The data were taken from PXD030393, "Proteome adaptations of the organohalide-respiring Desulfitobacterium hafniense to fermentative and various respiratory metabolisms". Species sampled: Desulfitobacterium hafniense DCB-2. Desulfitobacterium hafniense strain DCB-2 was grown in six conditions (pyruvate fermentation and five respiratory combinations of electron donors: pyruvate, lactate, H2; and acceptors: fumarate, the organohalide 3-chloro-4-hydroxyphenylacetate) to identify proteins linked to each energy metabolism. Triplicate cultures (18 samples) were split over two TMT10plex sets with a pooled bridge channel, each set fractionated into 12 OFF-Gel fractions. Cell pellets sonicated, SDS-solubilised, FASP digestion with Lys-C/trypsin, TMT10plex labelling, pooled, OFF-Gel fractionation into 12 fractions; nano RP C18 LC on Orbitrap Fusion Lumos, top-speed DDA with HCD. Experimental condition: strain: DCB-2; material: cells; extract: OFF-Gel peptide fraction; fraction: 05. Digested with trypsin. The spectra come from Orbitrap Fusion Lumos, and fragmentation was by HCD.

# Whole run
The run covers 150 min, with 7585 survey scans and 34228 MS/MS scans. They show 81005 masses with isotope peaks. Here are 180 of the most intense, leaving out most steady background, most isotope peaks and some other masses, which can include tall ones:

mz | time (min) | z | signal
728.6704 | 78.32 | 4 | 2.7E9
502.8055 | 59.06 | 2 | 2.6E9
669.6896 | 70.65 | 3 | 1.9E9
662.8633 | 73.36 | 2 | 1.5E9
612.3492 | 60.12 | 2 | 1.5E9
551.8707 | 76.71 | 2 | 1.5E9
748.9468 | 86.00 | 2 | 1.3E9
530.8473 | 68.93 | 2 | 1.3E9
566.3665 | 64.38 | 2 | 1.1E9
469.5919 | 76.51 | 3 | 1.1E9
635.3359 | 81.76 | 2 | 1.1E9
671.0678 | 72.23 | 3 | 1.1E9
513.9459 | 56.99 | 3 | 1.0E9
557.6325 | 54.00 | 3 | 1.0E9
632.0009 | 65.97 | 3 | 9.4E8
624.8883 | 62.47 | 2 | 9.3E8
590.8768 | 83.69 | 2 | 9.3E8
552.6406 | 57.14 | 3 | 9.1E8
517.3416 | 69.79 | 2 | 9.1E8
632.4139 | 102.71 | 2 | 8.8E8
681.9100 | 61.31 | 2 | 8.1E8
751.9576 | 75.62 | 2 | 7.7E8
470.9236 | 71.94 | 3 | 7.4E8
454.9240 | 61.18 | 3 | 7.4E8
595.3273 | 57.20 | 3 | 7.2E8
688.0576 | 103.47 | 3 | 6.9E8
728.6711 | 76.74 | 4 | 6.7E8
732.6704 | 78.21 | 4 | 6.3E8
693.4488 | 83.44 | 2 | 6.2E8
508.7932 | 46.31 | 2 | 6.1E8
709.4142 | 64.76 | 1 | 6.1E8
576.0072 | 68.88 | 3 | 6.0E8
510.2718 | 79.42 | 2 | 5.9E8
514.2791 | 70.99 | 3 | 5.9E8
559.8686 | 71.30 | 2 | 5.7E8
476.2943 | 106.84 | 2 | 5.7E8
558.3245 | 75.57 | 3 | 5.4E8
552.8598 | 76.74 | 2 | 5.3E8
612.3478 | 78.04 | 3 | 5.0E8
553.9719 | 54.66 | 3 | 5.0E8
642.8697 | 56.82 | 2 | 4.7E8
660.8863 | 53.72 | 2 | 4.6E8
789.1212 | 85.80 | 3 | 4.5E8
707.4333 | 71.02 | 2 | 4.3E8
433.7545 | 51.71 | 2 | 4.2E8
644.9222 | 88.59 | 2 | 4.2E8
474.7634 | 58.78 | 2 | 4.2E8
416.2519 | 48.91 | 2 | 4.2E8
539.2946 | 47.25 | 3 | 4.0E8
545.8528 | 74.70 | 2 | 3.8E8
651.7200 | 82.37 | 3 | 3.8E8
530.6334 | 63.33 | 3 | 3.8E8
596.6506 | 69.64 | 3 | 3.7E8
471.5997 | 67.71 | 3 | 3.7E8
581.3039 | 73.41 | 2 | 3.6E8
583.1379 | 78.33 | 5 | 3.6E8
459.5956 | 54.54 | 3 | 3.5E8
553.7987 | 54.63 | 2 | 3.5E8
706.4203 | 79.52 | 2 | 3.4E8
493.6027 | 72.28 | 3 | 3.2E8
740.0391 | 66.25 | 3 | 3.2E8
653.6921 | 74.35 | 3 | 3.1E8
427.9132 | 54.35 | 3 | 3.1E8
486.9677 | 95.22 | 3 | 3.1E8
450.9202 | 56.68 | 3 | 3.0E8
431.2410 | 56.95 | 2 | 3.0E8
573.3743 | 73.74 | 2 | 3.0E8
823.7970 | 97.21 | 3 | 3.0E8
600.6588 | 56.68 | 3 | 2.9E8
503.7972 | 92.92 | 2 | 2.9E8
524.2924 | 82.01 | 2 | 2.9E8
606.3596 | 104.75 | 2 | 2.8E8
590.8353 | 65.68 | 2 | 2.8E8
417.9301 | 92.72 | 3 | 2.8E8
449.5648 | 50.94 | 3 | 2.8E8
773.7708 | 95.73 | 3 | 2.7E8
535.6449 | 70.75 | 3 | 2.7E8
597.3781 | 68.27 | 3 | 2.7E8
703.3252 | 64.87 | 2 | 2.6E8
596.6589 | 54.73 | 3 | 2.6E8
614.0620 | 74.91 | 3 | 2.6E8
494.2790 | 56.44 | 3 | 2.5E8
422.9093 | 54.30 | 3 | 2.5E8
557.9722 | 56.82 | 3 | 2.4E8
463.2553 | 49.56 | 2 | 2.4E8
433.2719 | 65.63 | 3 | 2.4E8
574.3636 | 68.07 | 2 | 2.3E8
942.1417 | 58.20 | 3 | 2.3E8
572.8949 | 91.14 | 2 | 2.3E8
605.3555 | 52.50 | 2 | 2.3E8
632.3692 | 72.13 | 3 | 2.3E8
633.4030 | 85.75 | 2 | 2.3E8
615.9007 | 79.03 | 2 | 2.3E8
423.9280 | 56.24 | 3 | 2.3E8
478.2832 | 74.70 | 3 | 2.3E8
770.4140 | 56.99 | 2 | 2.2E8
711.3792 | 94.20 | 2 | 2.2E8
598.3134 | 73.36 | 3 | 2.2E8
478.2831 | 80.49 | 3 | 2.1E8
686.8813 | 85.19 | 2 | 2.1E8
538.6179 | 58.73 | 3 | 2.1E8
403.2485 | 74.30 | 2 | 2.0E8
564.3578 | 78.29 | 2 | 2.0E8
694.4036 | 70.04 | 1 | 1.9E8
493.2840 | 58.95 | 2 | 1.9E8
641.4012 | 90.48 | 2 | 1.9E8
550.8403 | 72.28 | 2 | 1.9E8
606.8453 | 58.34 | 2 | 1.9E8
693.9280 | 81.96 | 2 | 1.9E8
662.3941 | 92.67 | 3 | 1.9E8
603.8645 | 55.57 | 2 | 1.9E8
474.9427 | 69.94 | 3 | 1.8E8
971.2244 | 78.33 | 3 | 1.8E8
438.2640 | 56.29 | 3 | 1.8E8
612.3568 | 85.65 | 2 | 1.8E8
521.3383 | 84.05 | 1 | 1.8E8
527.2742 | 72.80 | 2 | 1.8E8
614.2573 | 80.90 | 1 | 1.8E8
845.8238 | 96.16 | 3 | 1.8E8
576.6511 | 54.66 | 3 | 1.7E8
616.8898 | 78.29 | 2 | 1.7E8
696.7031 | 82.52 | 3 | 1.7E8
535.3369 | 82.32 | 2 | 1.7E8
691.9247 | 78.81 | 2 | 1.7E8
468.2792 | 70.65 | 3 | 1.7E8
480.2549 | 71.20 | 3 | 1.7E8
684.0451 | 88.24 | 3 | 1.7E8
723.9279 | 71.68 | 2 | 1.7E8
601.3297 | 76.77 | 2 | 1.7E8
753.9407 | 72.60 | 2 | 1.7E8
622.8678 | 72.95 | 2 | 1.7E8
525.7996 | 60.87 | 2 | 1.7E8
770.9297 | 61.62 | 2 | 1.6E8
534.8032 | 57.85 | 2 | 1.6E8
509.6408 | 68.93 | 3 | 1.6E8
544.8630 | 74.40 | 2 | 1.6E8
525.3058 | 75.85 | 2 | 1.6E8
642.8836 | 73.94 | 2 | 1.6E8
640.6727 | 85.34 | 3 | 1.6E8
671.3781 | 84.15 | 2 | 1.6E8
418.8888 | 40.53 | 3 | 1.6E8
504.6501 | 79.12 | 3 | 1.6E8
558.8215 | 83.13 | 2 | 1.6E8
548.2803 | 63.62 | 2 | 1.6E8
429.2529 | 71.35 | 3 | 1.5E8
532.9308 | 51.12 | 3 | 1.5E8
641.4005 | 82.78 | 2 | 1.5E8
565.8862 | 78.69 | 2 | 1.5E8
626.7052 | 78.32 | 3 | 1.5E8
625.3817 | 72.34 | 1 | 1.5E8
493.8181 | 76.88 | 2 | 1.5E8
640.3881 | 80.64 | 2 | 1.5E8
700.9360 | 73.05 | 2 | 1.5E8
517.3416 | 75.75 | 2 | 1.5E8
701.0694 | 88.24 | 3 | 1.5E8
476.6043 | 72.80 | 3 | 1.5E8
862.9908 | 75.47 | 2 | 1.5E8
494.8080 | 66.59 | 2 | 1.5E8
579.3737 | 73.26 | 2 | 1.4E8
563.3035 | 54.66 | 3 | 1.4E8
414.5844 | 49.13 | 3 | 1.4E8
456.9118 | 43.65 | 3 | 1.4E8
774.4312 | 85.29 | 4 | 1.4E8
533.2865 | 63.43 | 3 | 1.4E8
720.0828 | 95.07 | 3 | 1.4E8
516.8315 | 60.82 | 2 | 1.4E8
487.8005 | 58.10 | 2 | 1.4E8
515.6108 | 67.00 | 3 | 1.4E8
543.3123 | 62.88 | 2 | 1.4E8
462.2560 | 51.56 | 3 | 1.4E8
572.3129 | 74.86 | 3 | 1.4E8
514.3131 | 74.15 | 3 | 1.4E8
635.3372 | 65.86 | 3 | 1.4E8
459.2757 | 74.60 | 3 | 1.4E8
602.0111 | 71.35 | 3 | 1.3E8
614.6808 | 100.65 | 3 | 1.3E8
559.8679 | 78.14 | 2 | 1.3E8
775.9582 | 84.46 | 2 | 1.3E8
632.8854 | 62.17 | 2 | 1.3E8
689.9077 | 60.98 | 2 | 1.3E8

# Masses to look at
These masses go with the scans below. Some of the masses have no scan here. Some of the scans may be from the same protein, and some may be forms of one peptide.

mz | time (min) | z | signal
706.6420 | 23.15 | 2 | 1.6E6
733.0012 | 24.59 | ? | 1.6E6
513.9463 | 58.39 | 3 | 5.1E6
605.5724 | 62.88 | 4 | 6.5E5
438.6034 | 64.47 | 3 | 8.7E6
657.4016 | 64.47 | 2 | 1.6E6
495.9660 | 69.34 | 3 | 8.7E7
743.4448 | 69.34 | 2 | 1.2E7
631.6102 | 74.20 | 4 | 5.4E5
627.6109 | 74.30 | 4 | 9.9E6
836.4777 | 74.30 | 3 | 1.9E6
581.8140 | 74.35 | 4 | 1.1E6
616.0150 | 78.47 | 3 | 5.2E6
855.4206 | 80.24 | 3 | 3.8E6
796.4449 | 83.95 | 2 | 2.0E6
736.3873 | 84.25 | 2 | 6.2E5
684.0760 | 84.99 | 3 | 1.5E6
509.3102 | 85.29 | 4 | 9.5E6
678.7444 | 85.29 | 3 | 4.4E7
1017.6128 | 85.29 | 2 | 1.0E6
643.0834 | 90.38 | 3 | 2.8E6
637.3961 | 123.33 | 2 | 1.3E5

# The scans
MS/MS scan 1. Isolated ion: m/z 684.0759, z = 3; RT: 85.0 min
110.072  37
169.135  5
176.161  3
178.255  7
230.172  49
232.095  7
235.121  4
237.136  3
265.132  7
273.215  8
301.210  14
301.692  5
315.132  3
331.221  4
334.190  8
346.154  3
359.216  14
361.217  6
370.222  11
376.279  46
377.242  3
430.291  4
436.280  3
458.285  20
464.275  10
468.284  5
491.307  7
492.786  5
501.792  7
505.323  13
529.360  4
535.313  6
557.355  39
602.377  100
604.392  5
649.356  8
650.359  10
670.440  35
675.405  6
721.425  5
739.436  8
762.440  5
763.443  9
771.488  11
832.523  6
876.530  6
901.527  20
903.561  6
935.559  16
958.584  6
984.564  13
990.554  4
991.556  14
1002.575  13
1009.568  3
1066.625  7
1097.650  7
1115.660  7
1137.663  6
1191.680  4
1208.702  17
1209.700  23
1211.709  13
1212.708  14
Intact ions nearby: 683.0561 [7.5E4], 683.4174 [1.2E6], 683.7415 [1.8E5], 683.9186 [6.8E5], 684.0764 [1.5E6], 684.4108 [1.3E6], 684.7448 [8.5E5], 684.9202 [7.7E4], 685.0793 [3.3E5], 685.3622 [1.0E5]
Leading candidate: unidentified

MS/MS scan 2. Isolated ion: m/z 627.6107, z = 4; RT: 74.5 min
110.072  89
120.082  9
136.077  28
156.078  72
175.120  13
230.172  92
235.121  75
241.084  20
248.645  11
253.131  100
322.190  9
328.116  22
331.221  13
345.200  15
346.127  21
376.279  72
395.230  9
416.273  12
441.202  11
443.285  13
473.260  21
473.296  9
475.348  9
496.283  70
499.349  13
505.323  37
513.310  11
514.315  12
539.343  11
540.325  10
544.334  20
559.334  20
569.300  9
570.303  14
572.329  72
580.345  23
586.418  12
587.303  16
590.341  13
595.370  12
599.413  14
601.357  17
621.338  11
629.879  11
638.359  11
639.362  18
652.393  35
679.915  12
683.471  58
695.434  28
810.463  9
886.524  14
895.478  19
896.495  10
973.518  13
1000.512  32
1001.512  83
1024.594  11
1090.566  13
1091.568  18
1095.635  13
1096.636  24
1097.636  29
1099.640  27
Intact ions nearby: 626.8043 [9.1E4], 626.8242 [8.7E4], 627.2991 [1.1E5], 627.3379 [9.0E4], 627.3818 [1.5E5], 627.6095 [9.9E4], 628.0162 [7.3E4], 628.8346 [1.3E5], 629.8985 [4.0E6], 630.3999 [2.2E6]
Leading candidate: [TMT6plex]-SK[TMT6plex]ELENVVVVSPDHGGVQR
Confidence: low, 55%
Source protein: Ribose-phosphate pyrophosphokinase (prs, B8FY56), if the peptide is right
Fragment matches: 175.120 [y1 +R], 580.345 [b6(2+)], 629.879 [b7(2+) +V], 514.315 [b5-H2O(2+)], 110.072 [H immonium], 230.172 [intact tag]

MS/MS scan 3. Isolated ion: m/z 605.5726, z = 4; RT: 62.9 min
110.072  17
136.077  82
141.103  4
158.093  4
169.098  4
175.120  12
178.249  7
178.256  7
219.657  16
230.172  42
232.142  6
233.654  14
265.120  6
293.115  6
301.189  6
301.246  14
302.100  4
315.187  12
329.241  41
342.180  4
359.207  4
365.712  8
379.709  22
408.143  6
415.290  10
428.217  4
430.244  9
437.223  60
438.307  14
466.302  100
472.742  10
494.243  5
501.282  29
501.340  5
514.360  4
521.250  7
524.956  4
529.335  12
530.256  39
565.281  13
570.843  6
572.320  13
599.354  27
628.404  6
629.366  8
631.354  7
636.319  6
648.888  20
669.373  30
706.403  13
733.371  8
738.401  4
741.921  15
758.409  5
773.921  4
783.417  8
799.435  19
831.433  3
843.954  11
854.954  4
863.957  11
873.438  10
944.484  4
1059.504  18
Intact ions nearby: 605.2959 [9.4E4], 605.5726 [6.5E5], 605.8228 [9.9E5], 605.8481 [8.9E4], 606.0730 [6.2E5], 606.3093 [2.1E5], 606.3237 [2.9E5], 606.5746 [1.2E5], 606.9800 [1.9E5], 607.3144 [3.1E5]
Leading candidate: [TMT6plex]-VHYEDADVGK[TMT6plex]NPAAATM[Oxidation]R
Confidence: very high, 99%
Source protein: Ribonuclease H (Dhaf_2944, B8FYP4)
Fragment matches: 175.120 [y1 +R], 494.243 [y4 +ATM[Oxidation]], 565.281 [y5 +A], 636.319 [y6 +A], 733.371 [y7 +P], 631.354 [y10(2+) +GK[TMT6plex]N], 738.401 [y12(2+) +DV], 773.921 [y13(2+) +A], 831.433 [y14(2+) +D], 329.241 [b1 +[TMT6plex]-V], 466.302 [b2 +H], 233.654 [b2(2+)], 629.366 [b3 +Y], 315.187 [b3(2+)], 758.409 [b4 +E], 379.709 [b4(2+)], 873.438 [b5 +D], 437.223 [b5(2+)], 944.484 [b6 +A], 472.742 [b6(2+)], 1059.504 [b7 +D], 530.256 [b7(2+)], 524.956 [b10(3+) +VGK[TMT6plex]], 843.954 [b11(2+) +N], 158.093 [y1-NH3], 359.207 [y3-CH4SO], 430.244 [y4-CH4SO], 501.282 [y5-CH4SO], 572.320 [y6-CH4SO], 669.373 [y7-CH4SO], 783.417 [y8-CH4SO], 599.354 [y10-CH4SO(2+)], 706.403 [y12-CH4SO(2+)], 741.921 [y13-CH4SO(2+)], 799.435 [y14-CH4SO(2+)], 428.217 [b5-H2O(2+)], 521.250 [b7-H2O(2+)], 301.246 [a1], 438.307 [a2], 141.103 [int PA-CO], 169.098 [int PA], 265.120 [int YE-CO], 293.115 [int YE], 302.100 [int DAD], 408.143 [int YED], 415.290 [int GK[TMT6plex]], 514.360 [int VGK[TMT6plex]], 529.335 [int GK[TMT6plex]N], 628.404 [int VGK[TMT6plex]N], 110.072 [H immonium], 136.077 [Y immonium], 230.172 [intact tag]

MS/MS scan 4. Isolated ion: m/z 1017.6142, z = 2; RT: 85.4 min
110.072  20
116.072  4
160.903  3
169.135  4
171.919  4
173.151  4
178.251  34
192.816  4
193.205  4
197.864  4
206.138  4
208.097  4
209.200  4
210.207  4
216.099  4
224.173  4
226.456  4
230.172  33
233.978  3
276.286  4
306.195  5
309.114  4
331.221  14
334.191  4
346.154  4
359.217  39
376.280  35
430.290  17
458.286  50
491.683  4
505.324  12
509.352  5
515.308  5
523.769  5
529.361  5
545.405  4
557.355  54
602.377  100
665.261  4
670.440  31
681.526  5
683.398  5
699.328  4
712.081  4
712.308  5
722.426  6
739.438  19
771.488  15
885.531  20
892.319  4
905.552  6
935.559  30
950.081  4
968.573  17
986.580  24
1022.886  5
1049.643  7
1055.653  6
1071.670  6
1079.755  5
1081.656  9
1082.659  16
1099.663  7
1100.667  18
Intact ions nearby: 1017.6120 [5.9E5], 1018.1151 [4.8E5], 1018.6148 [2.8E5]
Leading candidate: [TMT6plex]-EVVITNTIPVHPEK[TMT6plex]
Confidence: very high, 99%
Source protein: Ribose-phosphate pyrophosphokinase (prs, B8FY56)
Fragment matches: 376.280 [y1 +K[TMT6plex]], 505.324 [y2 +E], 602.377 [y3 +P], 739.438 [y4 +H], 935.559 [y6 +PV], 359.217 [b1 +[TMT6plex]-E], 458.286 [b2 +V], 557.355 [b3 +V], 670.440 [b4 +I], 771.488 [b5 +T], 885.531 [b6 +N], 986.580 [b7 +T], 1099.663 [b8 +I], 968.573 [b7-H2O], 1081.656 [b8-H2O], 331.221 [a1], 430.290 [a2], 529.361 [a3], 1071.670 [a8], 216.099 [int TN], 334.191 [int PVH], 110.072 [H immonium], 230.172 [intact tag]

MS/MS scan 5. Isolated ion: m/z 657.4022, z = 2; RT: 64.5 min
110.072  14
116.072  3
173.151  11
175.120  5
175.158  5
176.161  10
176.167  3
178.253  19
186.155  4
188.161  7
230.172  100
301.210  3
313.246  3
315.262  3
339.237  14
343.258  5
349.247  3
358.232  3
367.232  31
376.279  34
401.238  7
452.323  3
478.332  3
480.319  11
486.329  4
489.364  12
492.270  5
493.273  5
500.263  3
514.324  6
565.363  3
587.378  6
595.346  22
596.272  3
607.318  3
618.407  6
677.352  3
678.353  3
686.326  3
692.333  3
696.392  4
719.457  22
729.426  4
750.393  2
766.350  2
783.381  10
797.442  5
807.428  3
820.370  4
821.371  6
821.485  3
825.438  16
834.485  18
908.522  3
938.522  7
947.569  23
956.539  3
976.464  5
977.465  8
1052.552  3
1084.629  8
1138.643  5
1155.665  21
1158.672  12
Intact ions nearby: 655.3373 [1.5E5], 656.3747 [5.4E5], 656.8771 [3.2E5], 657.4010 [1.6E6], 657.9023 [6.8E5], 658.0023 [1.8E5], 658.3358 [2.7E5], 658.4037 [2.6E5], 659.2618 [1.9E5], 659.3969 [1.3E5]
Leading candidate: [TMT6plex]-HLDTEIK[TMT6plex]
Confidence: very high, 99%
Source protein: Transcriptional regulator, MarR family (Dhaf_2461, B8FU75)
Fragment matches: 376.279 [y1 +K[TMT6plex]], 489.364 [y2 +I], 618.407 [y3 +E], 719.457 [y4 +T], 834.485 [y5 +D], 947.569 [y6 +L], 367.232 [b1 +[TMT6plex]-H], 480.319 [b2 +L], 595.346 [b3 +D], 696.392 [b4 +T], 825.438 [b5 +E], 938.522 [b6 +I], 807.428 [b5-H2O], 339.237 [a1], 452.323 [a2], 797.442 [a5], 110.072 [H immonium], 230.172 [intact tag]

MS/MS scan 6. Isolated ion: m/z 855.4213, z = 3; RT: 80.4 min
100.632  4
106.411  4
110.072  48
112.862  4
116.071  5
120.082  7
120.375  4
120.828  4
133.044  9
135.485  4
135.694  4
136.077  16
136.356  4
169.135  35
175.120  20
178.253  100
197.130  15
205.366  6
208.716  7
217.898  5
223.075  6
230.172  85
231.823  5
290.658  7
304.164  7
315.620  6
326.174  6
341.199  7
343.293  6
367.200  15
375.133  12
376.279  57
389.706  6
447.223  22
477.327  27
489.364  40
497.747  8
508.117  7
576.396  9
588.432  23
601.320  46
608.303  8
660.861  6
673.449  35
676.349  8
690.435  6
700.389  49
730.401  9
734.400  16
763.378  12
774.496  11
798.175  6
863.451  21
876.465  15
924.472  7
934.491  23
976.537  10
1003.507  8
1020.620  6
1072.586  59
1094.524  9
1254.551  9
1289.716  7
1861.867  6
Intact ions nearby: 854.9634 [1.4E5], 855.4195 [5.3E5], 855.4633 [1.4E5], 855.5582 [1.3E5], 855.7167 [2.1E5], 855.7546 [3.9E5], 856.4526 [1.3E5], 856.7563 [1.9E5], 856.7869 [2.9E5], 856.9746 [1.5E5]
Leading candidate: [TMT6plex]-GAQDVYAC[Carbamidomethyl]C[Carbamidomethyl]THPVLSGPAFER
Confidence: very high, 99%
Source protein: Ribose-phosphate pyrophosphokinase (prs, B8FY56)
Fragment matches: 175.120 [y1 +R], 304.164 [y2 +E], 676.349 [y6], 763.378 [y7 +S], 876.465 [y8 +L], 1072.586 [y10 +PV], 601.320 [b4], 700.389 [b5 +V], 863.451 [b6 +Y], 934.491 [b7 +A], 1094.524 [b8 +C[Carbamidomethyl]], 1254.551 [b9 +C[Carbamidomethyl]], 110.072 [H immonium], 120.082 [F immonium], 133.044 [C(cam) immonium], 136.077 [Y immonium], 230.172 [intact tag]

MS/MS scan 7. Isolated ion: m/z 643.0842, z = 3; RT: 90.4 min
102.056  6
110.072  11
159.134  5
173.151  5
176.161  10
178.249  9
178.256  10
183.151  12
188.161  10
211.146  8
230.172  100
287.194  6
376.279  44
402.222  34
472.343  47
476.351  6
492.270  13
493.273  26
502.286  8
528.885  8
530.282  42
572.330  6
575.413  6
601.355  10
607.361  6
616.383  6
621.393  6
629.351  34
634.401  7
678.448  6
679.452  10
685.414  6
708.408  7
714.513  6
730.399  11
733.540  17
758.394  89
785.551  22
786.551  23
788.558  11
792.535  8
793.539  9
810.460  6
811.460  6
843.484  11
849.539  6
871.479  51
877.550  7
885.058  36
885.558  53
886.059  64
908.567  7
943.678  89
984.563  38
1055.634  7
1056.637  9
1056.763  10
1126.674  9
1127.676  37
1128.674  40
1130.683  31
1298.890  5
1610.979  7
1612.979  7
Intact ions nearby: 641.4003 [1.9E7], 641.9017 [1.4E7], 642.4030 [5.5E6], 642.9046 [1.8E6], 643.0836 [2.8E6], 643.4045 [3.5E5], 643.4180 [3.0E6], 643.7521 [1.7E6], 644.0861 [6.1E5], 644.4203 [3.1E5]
Leading candidate: [TMT6plex]-GDQVELLPIK[TMT6plex]K[TMT6plex]
Confidence: very high, 99%
Source protein: Sporulation protein YtfJ (Dhaf_0908, B8FY84)
Fragment matches: 376.279 [y1 +K[TMT6plex]], 733.540 [y2 +K[TMT6plex]], 943.678 [y4 +PI], 472.343 [y4(2+)], 1056.763 [y5 +L], 528.885 [y5(2+)], 1298.890 [y7 +EL], 287.194 [b1 +[TMT6plex]-G], 402.222 [b2 +D], 530.282 [b3 +Q], 629.351 [b4 +V], 758.394 [b5 +E], 871.479 [b6 +L], 984.563 [b7 +L], 502.286 [a3], 601.355 [a4], 730.399 [a5], 843.484 [a6], 183.151 [int LP-CO], 211.146 [int LP], 102.056 [E immonium], 230.172 [intact tag]

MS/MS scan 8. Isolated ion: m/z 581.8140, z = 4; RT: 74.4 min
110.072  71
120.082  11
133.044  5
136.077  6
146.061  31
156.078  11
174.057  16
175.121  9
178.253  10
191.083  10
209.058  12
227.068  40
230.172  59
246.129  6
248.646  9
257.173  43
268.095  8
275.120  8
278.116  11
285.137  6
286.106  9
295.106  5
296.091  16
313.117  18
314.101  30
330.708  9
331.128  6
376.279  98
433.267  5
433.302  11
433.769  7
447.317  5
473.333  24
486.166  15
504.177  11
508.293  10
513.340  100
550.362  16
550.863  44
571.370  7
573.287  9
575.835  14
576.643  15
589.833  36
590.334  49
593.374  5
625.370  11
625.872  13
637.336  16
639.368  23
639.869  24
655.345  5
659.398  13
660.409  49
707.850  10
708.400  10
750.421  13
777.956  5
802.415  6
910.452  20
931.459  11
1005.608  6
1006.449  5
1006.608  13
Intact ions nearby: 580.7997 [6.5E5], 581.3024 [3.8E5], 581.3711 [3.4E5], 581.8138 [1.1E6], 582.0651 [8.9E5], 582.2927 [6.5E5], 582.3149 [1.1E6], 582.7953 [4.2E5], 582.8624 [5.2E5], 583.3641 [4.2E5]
Leading candidate: [TMT6plex]-DYK[TMT6plex]PSEVHC[Carbamidomethyl]IEYIGR
Confidence: very high, 99%
Source protein: Transcriptional regulator, MarR family (Dhaf_2461, B8FU75)
Fragment matches: 175.121 [y1 +R], 508.293 [y4 +YIG], 637.336 [y5 +E], 750.421 [y6 +I], 910.452 [y7 +C[Carbamidomethyl]], 433.267 [b3(2+) +[TMT6plex]-DYK[TMT6plex]], 589.833 [b6(2+) +PSE], 639.368 [b7(2+) +V], 110.072 [H immonium], 133.044 [C(cam) immonium], 136.077 [Y immonium], 230.172 [intact tag], 590.334 [b6(2+) M+1], 639.869 [b7(2+) M+1]

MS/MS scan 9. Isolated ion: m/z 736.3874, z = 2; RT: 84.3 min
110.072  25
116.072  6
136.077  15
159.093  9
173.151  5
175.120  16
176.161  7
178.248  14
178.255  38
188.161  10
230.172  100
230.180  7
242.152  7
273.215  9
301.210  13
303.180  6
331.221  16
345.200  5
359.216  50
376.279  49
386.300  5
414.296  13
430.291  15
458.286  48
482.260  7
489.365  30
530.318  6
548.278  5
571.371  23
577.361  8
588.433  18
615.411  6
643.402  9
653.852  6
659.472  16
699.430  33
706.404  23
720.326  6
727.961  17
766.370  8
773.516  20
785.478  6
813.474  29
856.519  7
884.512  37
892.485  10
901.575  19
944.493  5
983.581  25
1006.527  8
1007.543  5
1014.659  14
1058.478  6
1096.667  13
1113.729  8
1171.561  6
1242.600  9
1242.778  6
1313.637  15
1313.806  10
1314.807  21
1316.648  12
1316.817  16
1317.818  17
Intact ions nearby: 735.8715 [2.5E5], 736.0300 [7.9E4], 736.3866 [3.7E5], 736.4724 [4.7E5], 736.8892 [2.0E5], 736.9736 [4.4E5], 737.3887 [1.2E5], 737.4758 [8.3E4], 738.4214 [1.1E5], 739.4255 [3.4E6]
Leading candidate: [TMT6plex]-ALYEWNYQR
Confidence: high, 90%
Source protein: ATPase associated with various cellular activities AAA_5 (Dhaf_4082, B8FT75)
Fragment matches: 175.120 [y1 +R], 303.180 [y2 +Q], 766.370 [y5 +WNY], 1058.478 [y7 +YE], 1171.561 [y8 +L], 301.210 [b1 +[TMT6plex]-A], 414.296 [b2 +L], 577.361 [b3 +Y], 706.404 [b4 +E], 892.485 [b5 +W], 1006.527 [b6 +N], 273.215 [a1], 386.300 [a2], 136.077 [Y immonium], 159.093 [W immonium], 230.172 [intact tag]
Apparently also in the isolation window: [TMT6plex]-EVIQNAVLK[TMT6plex] [z=2] - 376.279 [y1], 458.286 [b2], 489.365 [y2], 571.371 [b3], 588.433 [y3], 659.472 [y4], 699.430 [b4], 773.516 [y5], 813.474 [b5], 884.512 [b6], 901.575 [y6], 983.581 [b7], 1014.659 [y7], 1096.667 [b8], 1113.729 [y8]

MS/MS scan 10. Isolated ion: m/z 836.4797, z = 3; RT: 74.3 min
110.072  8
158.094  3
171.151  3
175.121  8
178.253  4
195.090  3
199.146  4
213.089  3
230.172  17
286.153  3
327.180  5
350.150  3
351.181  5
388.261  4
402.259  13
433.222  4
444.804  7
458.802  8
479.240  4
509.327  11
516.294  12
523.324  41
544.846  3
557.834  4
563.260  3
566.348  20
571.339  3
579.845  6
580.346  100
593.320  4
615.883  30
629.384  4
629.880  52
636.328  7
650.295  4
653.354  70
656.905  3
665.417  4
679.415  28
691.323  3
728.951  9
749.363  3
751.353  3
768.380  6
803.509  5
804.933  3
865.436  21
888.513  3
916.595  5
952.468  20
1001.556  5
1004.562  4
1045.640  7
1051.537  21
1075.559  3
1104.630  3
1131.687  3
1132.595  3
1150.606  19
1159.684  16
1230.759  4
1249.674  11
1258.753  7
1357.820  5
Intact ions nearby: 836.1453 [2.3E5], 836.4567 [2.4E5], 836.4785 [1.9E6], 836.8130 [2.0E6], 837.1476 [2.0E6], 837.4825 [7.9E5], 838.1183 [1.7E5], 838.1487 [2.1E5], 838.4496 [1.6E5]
Leading candidate: [TMT6plex]-SK[TMT6plex]ELENVVVVSPDHGGVQR
Confidence: very high, 99%
Source protein: Ribose-phosphate pyrophosphokinase (prs, B8FY56)
Fragment matches: 175.121 [y1 +R], 516.294 [y5], 653.354 [y6 +H], 327.180 [y6(2+)], 768.380 [y7 +D], 865.436 [y8 +P], 433.222 [y8(2+)], 952.468 [y9 +S], 1051.537 [y10 +V], 1150.606 [y11 +V], 1249.674 [y12 +V], 803.509 [b3 +[TMT6plex]-SK[TMT6plex]E], 402.259 [b3(2+)], 916.595 [b4 +L], 458.802 [b4(2+)], 1045.640 [b5 +E], 523.324 [b5(2+)], 1159.684 [b6 +N], 580.346 [b6(2+)], 1258.753 [b7 +V], 629.880 [b7(2+)], 1357.820 [b8 +V], 679.415 [b8(2+)], 728.951 [b9(2+) +V], 158.094 [y1-NH3], 286.153 [y2-NH3], 636.328 [y6-NH3], 751.353 [y7-NH3], 1132.595 [y11-H2O], 571.339 [b6-H2O(2+)], 1131.687 [a6], 1230.759 [a7], 171.151 [int VV-CO], 195.090 [int HG], 199.146 [int VV], 213.089 [int PD], 350.150 [int PDH], 351.181 [int HGGV], 563.260 [int PDHGGV], 110.072 [H immonium], 230.172 [intact tag]

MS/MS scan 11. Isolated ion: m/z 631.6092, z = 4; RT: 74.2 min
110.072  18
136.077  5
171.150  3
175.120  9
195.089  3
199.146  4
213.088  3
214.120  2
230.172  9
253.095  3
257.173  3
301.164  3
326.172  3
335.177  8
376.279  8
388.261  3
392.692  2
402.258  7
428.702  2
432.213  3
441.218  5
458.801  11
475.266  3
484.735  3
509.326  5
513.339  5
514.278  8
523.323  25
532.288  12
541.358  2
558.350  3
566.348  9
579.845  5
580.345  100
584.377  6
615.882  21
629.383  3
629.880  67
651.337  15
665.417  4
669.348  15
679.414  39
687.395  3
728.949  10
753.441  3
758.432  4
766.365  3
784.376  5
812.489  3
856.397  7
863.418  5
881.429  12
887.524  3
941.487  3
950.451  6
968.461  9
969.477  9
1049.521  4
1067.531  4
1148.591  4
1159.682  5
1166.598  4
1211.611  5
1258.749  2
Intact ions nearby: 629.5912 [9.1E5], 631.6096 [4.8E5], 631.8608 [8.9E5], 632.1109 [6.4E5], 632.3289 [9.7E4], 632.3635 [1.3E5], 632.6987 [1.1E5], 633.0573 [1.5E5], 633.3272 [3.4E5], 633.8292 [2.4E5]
Leading candidate: unidentified

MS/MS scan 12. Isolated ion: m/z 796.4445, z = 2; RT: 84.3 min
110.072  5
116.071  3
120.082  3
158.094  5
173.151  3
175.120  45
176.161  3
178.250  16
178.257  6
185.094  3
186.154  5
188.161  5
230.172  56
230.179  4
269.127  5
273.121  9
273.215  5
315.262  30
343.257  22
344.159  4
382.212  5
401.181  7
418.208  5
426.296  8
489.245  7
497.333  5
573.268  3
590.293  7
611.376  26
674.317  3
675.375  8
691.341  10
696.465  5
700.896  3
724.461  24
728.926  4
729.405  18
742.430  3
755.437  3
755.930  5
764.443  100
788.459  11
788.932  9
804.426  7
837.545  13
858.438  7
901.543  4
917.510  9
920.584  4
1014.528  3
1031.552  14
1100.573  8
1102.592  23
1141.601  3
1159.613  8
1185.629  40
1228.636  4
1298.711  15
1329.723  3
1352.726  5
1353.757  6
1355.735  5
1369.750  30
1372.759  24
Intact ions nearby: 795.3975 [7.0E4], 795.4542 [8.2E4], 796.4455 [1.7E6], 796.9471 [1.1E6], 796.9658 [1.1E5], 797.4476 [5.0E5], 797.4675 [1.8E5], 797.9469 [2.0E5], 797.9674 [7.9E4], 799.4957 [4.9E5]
Leading candidate: [TMT6plex]-LM[Oxidation]ANLITTAGADR
Confidence: very high, 99%
Source protein: Ribose-phosphate pyrophosphokinase (prs, B8FY56)
Fragment matches: 175.120 [y1 +R], 418.208 [y4 +GAD], 489.245 [y5 +A], 590.293 [y6 +T], 691.341 [y7 +T], 804.426 [y8 +I], 917.510 [y9 +L], 1031.552 [y10 +N], 1102.592 [y11 +A], 343.257 [b1 +[TMT6plex]-L], 675.375 [b4 +M[Oxidation]AN], 788.459 [b5 +L], 901.543 [b6 +I], 158.094 [y1-NH3], 273.121 [y2-NH3], 344.159 [y3-NH3], 401.181 [y4-NH3], 573.268 [y6-NH3], 674.317 [y7-NH3], 1014.528 [y10-NH3], 1185.629 [y12-CH4SO], 426.296 [b2-CH4SO], 497.333 [b3-CH4SO], 611.376 [b4-CH4SO], 724.461 [b5-CH4SO], 837.545 [b6-CH4SO], 315.262 [a1], 764.443 [prec-CH4SO(2+)], 230.172 [intact tag]

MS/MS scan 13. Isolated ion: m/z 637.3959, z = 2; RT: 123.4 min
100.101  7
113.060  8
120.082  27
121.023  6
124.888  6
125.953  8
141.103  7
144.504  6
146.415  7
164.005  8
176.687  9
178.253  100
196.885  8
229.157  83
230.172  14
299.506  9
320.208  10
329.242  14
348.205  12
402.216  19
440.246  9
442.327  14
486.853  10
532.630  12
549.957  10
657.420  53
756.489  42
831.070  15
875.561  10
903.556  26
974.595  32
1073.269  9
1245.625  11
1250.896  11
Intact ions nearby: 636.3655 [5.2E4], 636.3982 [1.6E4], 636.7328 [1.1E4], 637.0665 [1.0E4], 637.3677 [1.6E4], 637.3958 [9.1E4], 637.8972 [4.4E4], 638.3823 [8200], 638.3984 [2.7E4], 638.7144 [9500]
Leading candidate: [TMT6plex]-VLSQVFAAPL
Confidence: very high, 99%
Source protein: ATPase associated with various cellular activities AAA_5 (Dhaf_4082, B8FT75)
Fragment matches: 229.157 [y2 +PL], 329.242 [b1 +[TMT6plex]-V], 442.327 [b2 +L], 657.420 [b4 +SQ], 756.489 [b5 +V], 903.556 [b6 +F], 974.595 [b7 +A], 875.561 [a6], 120.082 [F immonium], 230.172 [intact tag]

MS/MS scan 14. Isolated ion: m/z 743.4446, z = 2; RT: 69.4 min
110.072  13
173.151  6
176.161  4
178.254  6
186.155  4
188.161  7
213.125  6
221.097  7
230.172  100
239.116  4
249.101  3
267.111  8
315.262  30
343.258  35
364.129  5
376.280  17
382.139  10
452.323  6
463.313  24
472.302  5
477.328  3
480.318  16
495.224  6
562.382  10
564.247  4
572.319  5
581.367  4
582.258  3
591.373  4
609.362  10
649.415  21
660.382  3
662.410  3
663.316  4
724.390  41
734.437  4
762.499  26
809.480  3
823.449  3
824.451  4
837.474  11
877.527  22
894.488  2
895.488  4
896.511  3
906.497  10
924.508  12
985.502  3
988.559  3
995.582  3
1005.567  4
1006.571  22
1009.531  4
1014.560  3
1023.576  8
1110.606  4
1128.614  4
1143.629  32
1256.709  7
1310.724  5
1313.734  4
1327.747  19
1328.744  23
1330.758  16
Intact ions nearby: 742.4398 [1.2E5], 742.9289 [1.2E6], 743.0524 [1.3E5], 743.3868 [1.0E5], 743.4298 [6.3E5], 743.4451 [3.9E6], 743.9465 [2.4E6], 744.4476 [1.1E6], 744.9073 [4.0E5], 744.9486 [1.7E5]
Leading candidate: [TMT6plex]-IHEDLSVSK[TMT6plex]
Confidence: very high, 99%
Source protein: Ribose-phosphate pyrophosphokinase (prs, B8FY56)
Fragment matches: 376.280 [y1 +K[TMT6plex]], 463.313 [y2 +S], 562.382 [y3 +V], 649.415 [y4 +S], 762.499 [y5 +L], 877.527 [y6 +D], 1006.571 [y7 +E], 1143.629 [y8 +H], 572.319 [y8(2+)], 343.258 [b1 +[TMT6plex]-I], 480.318 [b2 +H], 609.362 [b3 +E], 724.390 [b4 +D], 837.474 [b5 +L], 924.508 [b6 +S], 1023.576 [b7 +V], 1110.606 [b8 +S], 988.559 [y7-H2O], 906.497 [b6-H2O], 1005.567 [b7-H2O], 315.262 [a1], 452.323 [a2], 581.367 [a3], 809.480 [a5], 896.511 [a6], 995.582 [a7], 734.437 [prec-H2O(2+)], 239.116 [int HE-CO], 249.101 [int HE-H2O], 267.111 [int HE], 364.129 [int HED-H2O], 382.139 [int HED], 495.224 [int HEDL], 110.072 [H immonium], 230.172 [intact tag]

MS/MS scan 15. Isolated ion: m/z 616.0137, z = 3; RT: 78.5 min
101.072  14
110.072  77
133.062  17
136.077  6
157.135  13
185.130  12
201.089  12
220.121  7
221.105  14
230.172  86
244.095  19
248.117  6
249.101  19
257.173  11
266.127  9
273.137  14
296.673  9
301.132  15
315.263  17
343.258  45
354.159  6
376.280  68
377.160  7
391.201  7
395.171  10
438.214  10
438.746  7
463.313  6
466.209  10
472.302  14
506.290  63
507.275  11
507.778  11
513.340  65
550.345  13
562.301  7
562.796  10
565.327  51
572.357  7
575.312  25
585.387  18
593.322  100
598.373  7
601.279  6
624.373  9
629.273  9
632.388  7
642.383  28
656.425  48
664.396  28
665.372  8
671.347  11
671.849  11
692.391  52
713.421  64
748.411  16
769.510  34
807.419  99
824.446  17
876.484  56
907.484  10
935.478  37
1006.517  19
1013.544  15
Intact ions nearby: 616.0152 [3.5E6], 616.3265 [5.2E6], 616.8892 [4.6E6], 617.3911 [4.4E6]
Leading candidate: [TMT6plex]-LELALHQM[Oxidation]DSSK[TMT6plex]
Confidence: very high, 99%
Source protein: Golgi phosphoprotein 3 (Dhaf_0784, B8FWW2)
Fragment matches: 376.280 [y1 +K[TMT6plex]], 463.313 [y2 +S], 550.345 [y3 +S], 665.372 [y4 +D], 343.258 [b1 +[TMT6plex]-L], 472.302 [b2 +E], 585.387 [b3 +L], 656.425 [b4 +A], 769.510 [b5 +L], 748.411 [y5-CH4SO], 315.263 [a1], 101.072 [Q immonium], 110.072 [H immonium], 230.172 [intact tag]

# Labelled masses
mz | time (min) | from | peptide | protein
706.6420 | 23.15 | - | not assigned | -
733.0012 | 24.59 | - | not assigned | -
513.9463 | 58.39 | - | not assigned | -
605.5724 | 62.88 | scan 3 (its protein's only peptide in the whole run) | [TMT6plex]-VHYEDADVGK[TMT6plex]NPAAATM[Oxidation]R | Ribonuclease H (B8FYP4) (rests on one peptide)
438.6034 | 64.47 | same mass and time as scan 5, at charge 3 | [TMT6plex]-HLDTEIK[TMT6plex] | Transcriptional regulator, MarR family (B8FU75)
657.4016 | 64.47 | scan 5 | [TMT6plex]-HLDTEIK[TMT6plex] | Transcriptional regulator, MarR family (B8FU75)
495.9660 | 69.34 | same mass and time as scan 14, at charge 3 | [TMT6plex]-IHEDLSVSK[TMT6plex] | prs
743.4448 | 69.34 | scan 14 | [TMT6plex]-IHEDLSVSK[TMT6plex] | prs
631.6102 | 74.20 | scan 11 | not assigned | -
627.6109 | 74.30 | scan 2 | [TMT6plex]-SK[TMT6plex]ELENVVVVSPDHGGVQR (uncertain) | prs, if the peptide is right
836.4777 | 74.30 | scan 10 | [TMT6plex]-SK[TMT6plex]ELENVVVVSPDHGGVQR | prs
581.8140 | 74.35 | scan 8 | [TMT6plex]-DYK[TMT6plex]PSEVHC[Carbamidomethyl]IEYIGR | Transcriptional regulator, MarR family (B8FU75)
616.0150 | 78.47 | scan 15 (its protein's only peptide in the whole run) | [TMT6plex]-LELALHQM[Oxidation]DSSK[TMT6plex] | Golgi phosphoprotein 3 (B8FWW2) (rests on one peptide)
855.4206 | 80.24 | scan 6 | [TMT6plex]-GAQDVYAC[Carbamidomethyl]C[Carbamidomethyl]THPVLSGPAFER | prs
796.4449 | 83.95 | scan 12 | [TMT6plex]-LM[Oxidation]ANLITTAGADR | prs
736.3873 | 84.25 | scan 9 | [TMT6plex]-ALYEWNYQR | ATPase associated with various cellular activities AAA_5 (B8FT75)
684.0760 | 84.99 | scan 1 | not assigned | -
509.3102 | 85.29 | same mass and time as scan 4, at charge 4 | [TMT6plex]-EVVITNTIPVHPEK[TMT6plex] | prs
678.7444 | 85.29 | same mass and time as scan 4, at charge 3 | [TMT6plex]-EVVITNTIPVHPEK[TMT6plex] | prs
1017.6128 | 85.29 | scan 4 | [TMT6plex]-EVVITNTIPVHPEK[TMT6plex] | prs
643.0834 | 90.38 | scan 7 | [TMT6plex]-GDQVELLPIK[TMT6plex]K[TMT6plex] | Sporulation protein YtfJ (B8FY84)
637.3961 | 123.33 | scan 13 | [TMT6plex]-VLSQVFAAPL | ATPase associated with various cellular activities AAA_5 (B8FT75)

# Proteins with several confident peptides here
- Scans 4, 6, 10, 12 and 14: 5 peptides of Ribose-phosphate pyrophosphokinase (prs, B8FY56). These scans cover residues 113-125, 159-177, 240-260, 268-281 and 302-310 of its 313 residues. Scan 2 may belong here too.
- Scans 5 and 8: 2 peptides of Transcriptional regulator, MarR family (Dhaf_2461, B8FU75). These scans cover residues 32-46 and 142-148 of its 157 residues.
- Scans 9 and 13: 2 peptides of ATPase associated with various cellular activities AAA_5 (Dhaf_4082, B8FT75). These scans cover residues 57-66 and 80-88 of its 294 residues.